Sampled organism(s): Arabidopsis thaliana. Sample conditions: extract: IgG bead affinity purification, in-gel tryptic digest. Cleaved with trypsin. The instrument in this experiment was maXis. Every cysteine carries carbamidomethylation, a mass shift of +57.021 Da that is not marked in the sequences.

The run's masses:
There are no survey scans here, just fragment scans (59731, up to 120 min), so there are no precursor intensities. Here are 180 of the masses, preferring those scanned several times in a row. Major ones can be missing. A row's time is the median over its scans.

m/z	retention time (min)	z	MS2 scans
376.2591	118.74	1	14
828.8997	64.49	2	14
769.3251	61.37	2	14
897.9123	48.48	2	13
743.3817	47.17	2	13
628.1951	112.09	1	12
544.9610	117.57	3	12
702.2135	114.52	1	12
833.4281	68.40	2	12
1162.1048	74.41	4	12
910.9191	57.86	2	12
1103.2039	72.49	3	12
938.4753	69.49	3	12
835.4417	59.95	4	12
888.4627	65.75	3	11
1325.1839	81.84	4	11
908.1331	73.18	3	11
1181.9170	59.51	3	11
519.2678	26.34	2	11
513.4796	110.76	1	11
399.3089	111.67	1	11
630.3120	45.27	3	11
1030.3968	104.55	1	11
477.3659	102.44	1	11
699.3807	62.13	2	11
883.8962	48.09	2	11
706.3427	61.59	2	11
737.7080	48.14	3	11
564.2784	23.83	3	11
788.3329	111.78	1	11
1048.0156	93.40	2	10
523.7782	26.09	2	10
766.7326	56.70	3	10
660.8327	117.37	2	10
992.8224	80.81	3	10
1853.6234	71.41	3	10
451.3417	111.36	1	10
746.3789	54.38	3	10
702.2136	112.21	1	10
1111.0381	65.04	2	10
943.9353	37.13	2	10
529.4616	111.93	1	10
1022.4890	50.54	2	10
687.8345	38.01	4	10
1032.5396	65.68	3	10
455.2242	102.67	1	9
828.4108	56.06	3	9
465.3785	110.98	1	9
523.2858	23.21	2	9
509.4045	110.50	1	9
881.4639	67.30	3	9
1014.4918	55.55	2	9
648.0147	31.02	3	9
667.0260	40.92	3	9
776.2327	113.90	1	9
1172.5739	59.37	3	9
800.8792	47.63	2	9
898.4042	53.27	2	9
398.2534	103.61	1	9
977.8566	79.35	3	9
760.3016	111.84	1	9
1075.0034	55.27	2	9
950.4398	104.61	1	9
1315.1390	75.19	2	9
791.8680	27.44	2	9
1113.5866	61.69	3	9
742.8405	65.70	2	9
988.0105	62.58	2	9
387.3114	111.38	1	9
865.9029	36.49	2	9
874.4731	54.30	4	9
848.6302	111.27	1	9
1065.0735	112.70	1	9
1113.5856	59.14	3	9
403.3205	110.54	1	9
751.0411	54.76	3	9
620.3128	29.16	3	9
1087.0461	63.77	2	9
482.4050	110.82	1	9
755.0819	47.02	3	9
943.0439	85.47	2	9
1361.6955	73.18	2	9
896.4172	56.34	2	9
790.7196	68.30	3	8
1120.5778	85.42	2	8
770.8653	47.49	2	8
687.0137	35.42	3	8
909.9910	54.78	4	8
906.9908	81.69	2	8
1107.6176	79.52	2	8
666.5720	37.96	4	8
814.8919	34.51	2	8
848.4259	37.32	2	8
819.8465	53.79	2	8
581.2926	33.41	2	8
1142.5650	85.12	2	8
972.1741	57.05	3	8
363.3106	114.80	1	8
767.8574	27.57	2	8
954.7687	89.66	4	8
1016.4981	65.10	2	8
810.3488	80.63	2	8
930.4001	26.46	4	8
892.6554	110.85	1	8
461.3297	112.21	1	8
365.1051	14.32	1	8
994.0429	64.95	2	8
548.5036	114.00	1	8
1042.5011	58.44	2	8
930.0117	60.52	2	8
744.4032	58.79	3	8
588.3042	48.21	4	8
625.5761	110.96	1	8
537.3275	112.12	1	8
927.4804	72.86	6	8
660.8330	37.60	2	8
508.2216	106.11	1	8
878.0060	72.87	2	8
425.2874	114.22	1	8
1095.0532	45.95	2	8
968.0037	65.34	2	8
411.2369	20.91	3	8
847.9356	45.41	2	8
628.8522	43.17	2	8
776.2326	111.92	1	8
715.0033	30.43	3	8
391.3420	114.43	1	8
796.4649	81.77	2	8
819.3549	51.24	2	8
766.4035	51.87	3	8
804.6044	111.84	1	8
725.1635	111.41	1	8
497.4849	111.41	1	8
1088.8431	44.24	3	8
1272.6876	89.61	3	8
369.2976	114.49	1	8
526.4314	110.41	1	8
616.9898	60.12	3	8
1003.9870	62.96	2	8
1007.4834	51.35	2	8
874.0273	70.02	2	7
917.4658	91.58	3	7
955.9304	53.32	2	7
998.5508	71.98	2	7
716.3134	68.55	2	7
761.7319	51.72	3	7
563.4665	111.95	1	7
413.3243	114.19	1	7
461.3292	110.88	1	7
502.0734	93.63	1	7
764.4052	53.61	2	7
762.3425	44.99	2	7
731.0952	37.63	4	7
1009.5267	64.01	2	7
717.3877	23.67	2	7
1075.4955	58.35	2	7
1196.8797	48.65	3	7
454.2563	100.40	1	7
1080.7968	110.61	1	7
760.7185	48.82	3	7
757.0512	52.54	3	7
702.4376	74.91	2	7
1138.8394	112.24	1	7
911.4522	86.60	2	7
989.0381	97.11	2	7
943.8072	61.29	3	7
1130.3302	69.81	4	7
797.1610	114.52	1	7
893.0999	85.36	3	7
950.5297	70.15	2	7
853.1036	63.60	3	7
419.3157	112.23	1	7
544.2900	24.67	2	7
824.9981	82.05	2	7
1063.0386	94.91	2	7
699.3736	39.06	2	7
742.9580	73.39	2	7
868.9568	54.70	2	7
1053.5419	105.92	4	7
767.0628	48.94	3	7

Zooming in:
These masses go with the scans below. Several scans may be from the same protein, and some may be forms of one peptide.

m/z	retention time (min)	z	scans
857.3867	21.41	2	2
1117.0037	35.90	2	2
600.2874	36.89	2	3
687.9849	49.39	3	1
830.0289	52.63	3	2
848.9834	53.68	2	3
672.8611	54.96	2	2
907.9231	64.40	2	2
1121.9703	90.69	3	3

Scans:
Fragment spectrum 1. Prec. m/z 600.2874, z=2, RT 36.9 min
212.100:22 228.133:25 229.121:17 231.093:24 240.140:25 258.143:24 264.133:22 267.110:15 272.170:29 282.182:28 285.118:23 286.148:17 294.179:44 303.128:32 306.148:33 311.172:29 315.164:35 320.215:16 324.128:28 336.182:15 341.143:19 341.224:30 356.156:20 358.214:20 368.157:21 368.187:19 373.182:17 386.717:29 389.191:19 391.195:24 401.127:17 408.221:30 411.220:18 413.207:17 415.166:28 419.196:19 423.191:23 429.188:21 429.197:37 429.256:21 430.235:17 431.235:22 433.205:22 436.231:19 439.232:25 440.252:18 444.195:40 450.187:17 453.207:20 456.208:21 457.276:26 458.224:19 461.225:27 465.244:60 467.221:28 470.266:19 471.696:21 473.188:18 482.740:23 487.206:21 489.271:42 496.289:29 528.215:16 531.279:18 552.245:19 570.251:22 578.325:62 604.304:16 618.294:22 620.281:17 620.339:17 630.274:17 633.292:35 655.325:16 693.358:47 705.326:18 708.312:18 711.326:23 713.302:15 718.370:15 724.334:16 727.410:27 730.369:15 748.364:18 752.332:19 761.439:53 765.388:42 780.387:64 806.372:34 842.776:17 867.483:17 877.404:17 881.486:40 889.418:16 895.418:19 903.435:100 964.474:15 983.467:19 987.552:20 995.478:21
Suggested sequence: GFTNSDLGNFK, 99%
Annotated peaks: 294.179 y2, 408.221 y3, 465.244 y4, 578.325 y5, 693.358 y6, 780.387 y7, 995.478 y9, 306.148 b3, 391.195 y3-NH3, 877.404 y8-NH3

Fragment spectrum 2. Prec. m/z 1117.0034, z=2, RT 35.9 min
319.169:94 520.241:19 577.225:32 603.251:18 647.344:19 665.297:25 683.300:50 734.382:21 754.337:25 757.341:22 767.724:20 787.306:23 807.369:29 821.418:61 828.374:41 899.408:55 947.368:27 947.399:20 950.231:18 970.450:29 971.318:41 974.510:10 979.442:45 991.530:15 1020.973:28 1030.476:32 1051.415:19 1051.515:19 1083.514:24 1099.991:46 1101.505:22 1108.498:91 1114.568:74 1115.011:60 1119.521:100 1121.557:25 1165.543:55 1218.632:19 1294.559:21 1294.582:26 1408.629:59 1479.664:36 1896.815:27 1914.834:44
Suggested sequence: SSTPFYAANENTESSNTIGSR, 99%
Annotated peaks: 319.169 y3, 647.344 y6, 734.382 y7, 821.418 y8, 1051.515 y10, 1165.543 y11, 1294.582 y12, 1408.629 y13, 1479.664 y14, 979.442 y18^2, 520.241 b5, 683.300 b6, 754.337 b7, 1914.834 b18, 970.450 y18-H2O^2, 1020.973 y19-H2O^2, 665.297 b6-H2O, 807.369 b8-H2O, 1896.815 b18-H2O, 1108.498 parent-NH3^2

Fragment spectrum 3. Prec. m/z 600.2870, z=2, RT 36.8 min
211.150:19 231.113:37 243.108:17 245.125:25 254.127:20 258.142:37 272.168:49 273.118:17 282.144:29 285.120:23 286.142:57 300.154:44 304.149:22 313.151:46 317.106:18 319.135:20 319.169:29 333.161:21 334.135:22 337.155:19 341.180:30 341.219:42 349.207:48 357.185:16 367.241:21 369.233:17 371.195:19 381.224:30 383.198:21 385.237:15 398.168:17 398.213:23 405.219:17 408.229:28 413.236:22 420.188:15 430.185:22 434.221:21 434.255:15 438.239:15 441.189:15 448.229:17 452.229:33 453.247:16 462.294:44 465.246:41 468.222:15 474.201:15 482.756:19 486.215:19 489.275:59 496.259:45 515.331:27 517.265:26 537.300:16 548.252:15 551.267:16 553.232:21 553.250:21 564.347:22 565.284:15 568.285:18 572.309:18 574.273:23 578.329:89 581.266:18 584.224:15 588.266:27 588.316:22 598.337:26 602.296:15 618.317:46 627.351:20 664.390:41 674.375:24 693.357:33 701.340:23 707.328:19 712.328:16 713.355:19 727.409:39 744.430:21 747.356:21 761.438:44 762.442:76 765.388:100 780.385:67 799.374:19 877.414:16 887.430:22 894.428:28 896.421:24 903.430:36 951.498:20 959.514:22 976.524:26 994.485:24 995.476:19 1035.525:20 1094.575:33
Same precursor as scan 1 and at about the same time. The peaks in common include that scan's y3, y4, y5, y6, y7 and y9.
Suggested sequence: GFTNSDLGNFK, 90%
Annotated peaks: 408.229 y3, 465.246 y4, 578.329 y5, 693.357 y6, 780.385 y7, 894.428 y8, 995.476 y9, 420.188 b4, 877.414 y8-NH3

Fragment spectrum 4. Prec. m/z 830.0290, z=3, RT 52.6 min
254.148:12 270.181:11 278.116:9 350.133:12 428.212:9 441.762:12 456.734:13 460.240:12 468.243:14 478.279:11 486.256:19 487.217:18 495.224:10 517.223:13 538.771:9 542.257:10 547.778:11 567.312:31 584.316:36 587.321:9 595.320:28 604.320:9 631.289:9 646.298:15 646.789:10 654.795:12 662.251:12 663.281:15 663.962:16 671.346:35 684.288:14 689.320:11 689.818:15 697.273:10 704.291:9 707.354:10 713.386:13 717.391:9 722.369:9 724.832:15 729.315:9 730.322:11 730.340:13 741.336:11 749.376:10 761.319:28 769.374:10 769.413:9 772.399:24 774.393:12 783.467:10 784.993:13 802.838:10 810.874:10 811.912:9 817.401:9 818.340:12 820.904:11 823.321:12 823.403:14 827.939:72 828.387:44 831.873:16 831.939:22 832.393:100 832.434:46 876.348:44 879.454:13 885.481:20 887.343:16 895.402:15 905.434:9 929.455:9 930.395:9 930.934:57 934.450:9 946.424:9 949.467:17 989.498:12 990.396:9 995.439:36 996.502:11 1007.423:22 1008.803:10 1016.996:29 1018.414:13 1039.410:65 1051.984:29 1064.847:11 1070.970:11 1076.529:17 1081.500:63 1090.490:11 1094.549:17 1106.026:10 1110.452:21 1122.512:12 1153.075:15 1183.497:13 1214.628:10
Suggested sequence: SESAFKDDQIWAAYDDADGMPR, 90%
Annotated peaks: 460.240 y4, 646.298 y6, 761.319 y7, 876.348 y8, 1039.410 y9, 1110.452 y10, 684.288 y12^2, 689.818 b12^2
Probably mixed in: IEENTAAM(ox)AAADDWVLTSPPAGSR (3+), giving 584.316 y6, 671.346 y7, 772.399 y8, 885.481 y9

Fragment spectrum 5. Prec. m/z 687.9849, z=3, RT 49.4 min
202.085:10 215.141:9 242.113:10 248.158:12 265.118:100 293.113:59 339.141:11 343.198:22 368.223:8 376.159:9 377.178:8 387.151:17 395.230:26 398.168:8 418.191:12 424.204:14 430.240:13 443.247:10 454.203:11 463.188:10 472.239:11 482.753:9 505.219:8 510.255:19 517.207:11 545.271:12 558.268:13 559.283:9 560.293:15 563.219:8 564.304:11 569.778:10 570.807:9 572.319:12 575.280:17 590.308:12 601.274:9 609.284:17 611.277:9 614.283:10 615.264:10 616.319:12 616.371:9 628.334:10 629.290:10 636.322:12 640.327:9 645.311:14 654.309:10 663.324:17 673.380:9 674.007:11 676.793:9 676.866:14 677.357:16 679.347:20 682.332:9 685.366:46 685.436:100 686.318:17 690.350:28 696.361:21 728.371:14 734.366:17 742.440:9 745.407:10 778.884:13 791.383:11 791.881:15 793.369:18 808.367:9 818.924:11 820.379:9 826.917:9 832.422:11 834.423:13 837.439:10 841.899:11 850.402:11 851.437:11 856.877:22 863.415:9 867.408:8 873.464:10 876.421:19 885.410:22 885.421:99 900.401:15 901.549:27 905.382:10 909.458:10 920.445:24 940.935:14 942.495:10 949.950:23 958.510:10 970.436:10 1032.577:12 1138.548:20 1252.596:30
Suggested sequence: YESTDTLNAFSHSVDFTK, 99%
Annotated peaks: 248.158 y2, 395.230 y3, 510.255 y4, 696.361 y6, 920.445 y8, 1138.548 y10, 569.778 y10^2, 1252.596 y11, 791.383 y14^2, 841.899 y15^2, 885.421 y16^2, 949.950 y17^2, 293.113 b2, 876.421 y16-H2O^2, 940.935 y17-H2O^2, 463.188 b4-H2O, 265.118 a2, 791.881 y14^2 iso1

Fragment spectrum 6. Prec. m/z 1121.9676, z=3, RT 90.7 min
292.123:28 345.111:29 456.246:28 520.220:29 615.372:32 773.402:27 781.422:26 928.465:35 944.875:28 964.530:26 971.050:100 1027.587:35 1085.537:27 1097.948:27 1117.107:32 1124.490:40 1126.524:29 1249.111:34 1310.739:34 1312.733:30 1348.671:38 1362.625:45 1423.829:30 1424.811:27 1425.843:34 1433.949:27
Suggested sequence: GQVLLATVNEATIIPFISGQLNNLELAVNLAK, 60%; else anything else, 40%
Annotated peaks: 615.372 y6, 971.050 y18^2, 1027.587 y19^2, 1310.739 b13, 1423.829 b14

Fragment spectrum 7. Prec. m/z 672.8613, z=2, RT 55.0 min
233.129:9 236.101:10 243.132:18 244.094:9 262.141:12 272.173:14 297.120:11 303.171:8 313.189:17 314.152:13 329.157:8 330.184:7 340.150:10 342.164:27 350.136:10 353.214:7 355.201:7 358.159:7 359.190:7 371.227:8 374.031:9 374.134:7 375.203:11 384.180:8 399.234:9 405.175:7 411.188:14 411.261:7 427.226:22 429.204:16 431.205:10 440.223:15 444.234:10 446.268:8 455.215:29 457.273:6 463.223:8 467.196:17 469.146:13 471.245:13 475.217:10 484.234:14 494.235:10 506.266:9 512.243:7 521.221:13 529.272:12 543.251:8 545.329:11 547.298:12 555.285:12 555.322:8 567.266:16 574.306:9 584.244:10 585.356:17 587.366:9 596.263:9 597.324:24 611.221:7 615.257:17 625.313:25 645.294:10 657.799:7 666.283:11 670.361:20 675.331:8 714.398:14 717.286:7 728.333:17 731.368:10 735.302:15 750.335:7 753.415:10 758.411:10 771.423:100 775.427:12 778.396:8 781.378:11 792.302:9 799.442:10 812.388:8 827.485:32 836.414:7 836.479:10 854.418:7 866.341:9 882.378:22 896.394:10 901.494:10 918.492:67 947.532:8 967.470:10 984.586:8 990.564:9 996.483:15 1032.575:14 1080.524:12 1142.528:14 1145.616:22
Suggested sequence: AQNLFPELDGLK, 90%
Annotated peaks: 545.329 y5, 771.423 y7, 918.492 y8, 1145.616 y10, 314.152 b3, 427.226 b4, 574.306 b5, 753.415 y7-H2O, 297.120 b3-NH3, 399.234 a4, 340.150 ELD-H2O internal, 358.159 ELD internal, 375.203 NLF internal, 455.215 PELD internal

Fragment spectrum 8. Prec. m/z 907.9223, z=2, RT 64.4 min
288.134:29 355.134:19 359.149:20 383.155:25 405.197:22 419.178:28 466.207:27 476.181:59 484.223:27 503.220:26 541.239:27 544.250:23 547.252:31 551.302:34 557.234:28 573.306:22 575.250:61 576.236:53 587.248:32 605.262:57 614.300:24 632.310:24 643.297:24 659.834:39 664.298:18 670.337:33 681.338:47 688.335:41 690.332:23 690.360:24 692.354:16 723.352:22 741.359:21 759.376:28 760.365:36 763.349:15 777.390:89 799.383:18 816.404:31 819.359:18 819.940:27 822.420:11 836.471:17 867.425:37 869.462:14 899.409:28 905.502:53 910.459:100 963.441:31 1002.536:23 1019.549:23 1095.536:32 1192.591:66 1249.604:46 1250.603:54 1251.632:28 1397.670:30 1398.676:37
Suggested sequence: TTSEFGPIDWMGAGFAK, 90%
Annotated peaks: 681.338 y7, 867.425 y8, 1095.536 y10, 1192.591 y11, 1249.604 y12, 763.349 y14^2, 419.178 b4, 690.332 y13-NH3^2, 605.262 b6-H2O, 899.409 parent-NH3^2, 1250.603 y12 iso1

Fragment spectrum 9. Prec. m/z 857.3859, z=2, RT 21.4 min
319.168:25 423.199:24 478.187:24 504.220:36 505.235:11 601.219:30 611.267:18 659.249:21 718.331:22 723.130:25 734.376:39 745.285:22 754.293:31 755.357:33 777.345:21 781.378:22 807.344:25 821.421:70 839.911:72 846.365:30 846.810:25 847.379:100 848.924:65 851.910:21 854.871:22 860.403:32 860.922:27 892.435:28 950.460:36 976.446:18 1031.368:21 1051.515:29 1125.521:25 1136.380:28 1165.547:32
Against scan 2, this peptide measures about 519.23 Da lighter. Shared peaks include that scan's y3, y7, y8, y10 and y11.
Suggested sequence: YAANENTESSNTIGSR, 90%
Annotated peaks: 319.168 y3, 734.376 y7, 821.421 y8, 950.460 y9, 1051.515 y10, 1165.547 y11

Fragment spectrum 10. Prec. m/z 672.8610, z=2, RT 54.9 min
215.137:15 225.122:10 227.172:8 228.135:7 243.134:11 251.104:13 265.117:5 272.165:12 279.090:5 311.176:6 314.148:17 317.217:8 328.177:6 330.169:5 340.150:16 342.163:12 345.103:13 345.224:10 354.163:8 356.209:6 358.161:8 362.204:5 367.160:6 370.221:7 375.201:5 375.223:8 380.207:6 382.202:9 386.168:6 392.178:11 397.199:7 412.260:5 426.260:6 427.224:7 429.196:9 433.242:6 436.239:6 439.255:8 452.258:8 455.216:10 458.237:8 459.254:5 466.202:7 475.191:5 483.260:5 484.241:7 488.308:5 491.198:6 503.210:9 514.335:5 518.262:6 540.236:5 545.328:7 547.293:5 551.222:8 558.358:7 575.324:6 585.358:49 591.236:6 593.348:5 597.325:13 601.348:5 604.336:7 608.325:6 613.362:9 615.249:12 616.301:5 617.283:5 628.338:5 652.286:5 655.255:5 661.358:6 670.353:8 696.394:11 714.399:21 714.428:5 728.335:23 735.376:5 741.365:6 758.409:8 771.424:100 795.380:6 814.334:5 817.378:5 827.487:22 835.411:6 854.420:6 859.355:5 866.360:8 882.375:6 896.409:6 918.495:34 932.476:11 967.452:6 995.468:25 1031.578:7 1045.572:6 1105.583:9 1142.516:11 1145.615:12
Same precursor as scan 7 and at about the same time. Recurring here: scan 7's b3, b4, y5, y7, y8 and y10.
Suggested sequence: AQNLFPELDGLK, 99%
Annotated peaks: 317.217 y3, 545.328 y5, 771.424 y7, 918.495 y8, 1031.578 y9, 1145.615 y10, 314.148 b3, 427.224 b4, 628.338 y11-H2O^2, 340.150 ELD-H2O internal, 358.161 ELD internal, 375.201 NLF internal

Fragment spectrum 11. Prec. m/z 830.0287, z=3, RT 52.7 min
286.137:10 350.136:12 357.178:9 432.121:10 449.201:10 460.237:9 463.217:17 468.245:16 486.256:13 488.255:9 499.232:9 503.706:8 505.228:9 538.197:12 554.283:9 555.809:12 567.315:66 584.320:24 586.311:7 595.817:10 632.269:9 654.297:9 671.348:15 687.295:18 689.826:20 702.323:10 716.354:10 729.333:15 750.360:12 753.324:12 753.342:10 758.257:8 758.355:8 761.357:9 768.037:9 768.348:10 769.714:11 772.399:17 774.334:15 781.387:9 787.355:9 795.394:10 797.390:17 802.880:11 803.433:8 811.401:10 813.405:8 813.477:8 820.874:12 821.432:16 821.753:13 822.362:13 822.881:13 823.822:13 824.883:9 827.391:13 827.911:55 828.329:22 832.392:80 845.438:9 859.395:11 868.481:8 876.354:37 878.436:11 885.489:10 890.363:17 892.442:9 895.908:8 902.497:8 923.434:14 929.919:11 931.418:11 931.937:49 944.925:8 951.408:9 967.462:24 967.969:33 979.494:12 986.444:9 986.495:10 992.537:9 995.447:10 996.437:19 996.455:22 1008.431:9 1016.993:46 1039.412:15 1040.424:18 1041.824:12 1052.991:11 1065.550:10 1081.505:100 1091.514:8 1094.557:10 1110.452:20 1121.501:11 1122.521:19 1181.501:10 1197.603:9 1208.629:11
The same precursor as scan 4 and at about the same time. Recurring here: that scan's b12^2, y4, y8, y9 and y10.
Suggested sequence: SESAFKDDQIWAAYDDADGMPR, 90%
Annotated peaks: 460.237 y4, 876.354 y8, 1039.412 y9, 1110.452 y10, 1181.501 y11, 1008.431 b9, 1121.501 b10, 654.297 b11^2, 689.826 b12^2, 1040.424 y9 iso1

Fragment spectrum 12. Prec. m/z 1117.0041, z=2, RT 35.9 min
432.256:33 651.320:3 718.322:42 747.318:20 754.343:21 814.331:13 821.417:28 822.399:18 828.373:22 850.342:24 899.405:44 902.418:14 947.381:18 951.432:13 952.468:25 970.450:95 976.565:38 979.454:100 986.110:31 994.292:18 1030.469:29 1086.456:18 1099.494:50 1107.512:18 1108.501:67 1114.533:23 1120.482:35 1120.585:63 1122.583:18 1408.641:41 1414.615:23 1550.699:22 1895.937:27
The same precursor as scan 2 and at about the same time. Shared peaks include that scan's b7, y8, y13 and y18^2.
Suggested sequence: SSTPFYAANENTESSNTIGSR, 90%
Annotated peaks: 432.256 y4, 821.417 y8, 1408.641 y13, 1550.699 y15, 979.454 y18^2, 754.343 b7, 970.450 y18-H2O^2, 1108.501 parent-NH3^2

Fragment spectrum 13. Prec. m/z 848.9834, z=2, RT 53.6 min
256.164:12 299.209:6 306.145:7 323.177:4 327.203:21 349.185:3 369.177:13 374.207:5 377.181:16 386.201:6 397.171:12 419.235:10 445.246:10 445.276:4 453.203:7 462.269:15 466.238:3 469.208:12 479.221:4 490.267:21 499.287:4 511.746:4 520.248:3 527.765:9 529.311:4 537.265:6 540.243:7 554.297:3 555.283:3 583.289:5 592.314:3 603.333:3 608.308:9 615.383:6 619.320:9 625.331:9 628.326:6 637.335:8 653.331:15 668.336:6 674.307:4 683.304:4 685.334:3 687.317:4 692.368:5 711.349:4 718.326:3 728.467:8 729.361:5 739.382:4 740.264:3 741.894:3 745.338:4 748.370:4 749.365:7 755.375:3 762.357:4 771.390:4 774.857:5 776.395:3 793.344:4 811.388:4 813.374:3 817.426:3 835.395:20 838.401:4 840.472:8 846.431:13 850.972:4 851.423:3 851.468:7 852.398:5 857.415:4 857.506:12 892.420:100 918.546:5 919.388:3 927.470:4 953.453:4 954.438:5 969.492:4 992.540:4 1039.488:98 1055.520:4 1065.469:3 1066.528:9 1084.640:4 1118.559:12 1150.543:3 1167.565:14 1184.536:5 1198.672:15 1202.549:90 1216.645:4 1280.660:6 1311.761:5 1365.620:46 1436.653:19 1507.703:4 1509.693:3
Suggested sequence: ISGQLNNLELAVNLAK, 80%; else anything else, 20%
Annotated peaks: 445.276 y4, 615.383 y6, 728.467 y7, 857.506 y8, 1084.640 y10, 1198.672 y11, 1311.761 y12, 386.201 b4, 499.287 b5, 969.492 b9, 369.177 b4-NH3

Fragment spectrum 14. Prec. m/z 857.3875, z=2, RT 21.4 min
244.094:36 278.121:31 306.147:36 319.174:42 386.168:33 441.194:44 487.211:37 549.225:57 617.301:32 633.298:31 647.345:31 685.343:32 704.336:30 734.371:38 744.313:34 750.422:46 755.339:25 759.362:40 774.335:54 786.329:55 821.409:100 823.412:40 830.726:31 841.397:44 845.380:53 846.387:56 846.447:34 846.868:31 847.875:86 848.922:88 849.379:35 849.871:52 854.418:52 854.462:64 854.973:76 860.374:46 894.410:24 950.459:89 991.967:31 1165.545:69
Same precursor as scan 9 and at about the same time. The peaks in common include scan 9's y3, y7, y8, y9 and y11.
Suggested sequence: YAANENTESSNTIGSR, 90%
Annotated peaks: 319.174 y3, 647.345 y6, 734.371 y7, 821.409 y8, 950.459 y9, 1165.545 y11, 306.147 b3, 549.225 b5, 386.168 AANE internal

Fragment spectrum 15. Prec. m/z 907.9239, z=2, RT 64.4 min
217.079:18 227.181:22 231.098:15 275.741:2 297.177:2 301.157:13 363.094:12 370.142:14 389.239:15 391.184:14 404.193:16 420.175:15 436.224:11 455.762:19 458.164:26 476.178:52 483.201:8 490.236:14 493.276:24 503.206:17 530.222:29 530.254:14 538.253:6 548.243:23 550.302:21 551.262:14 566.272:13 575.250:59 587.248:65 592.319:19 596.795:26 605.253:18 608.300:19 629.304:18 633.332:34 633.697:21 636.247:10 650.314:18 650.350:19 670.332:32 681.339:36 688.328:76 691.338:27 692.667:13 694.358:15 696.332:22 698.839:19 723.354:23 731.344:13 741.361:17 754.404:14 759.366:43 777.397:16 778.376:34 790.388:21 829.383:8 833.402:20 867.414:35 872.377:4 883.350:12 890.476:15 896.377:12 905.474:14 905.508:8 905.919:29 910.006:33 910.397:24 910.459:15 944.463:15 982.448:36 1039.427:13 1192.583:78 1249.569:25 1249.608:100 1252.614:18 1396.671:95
Same precursor as scan 8 and at about the same time. Shared peaks include that scan's y7, y8, y11 and y12.
Suggested sequence: TTSEFGPIDWMGAGFAK, 99%
Annotated peaks: 493.276 y5, 550.302 y6, 681.339 y7, 867.414 y8, 982.448 y9, 1192.583 y11, 596.795 y11^2, 1249.608 y12, 1396.671 y13, 698.839 y13^2, 833.402 b8, 548.243 b5-H2O, 605.253 b6-H2O

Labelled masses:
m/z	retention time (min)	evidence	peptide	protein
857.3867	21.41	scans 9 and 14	YAANENTESSNTIGSR	J domain-containing protein (A0A178UPU4)
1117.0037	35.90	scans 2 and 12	SSTPFYAANENTESSNTIGSR	J domain-containing protein (A0A178UPU4)
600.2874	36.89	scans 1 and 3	GFTNSDLGNFK	J domain-containing protein (A0A178UPU4)
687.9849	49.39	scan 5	YESTDTLNAFSHSVDFTK	J domain-containing protein (A0A178UPU4)
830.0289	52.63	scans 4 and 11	SESAFKDDQIWAAYDDADGMPR	J domain-containing protein (A0A178UPU4)
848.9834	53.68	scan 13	ISGQLNNLELAVNLAK (uncertain)	CHC2 (or a close relative), if the peptide is right
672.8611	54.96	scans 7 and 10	AQNLFPELDGLK	J domain-containing protein (A0A178UPU4)
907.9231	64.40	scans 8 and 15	TTSEFGPIDWMGAGFAK	J domain-containing protein (A0A178UPU4)
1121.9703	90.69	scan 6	GQVLLATVNEATIIPFISGQLNNLELAVNLAK (uncertain)	CHC2 (or a close relative), if the peptide is right

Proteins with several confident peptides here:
- Scans 1, 2, 3, 4, 5, 7, 8, 9, 10, 11, 12, 14 and 15: 7 peptides of J domain-containing protein (AXX17_At5g52090, A0A178UPU4). These scans cover residues 34-45, 333-343, 369-389, 497-518, 543-559 and 569-586 of its 760 residues.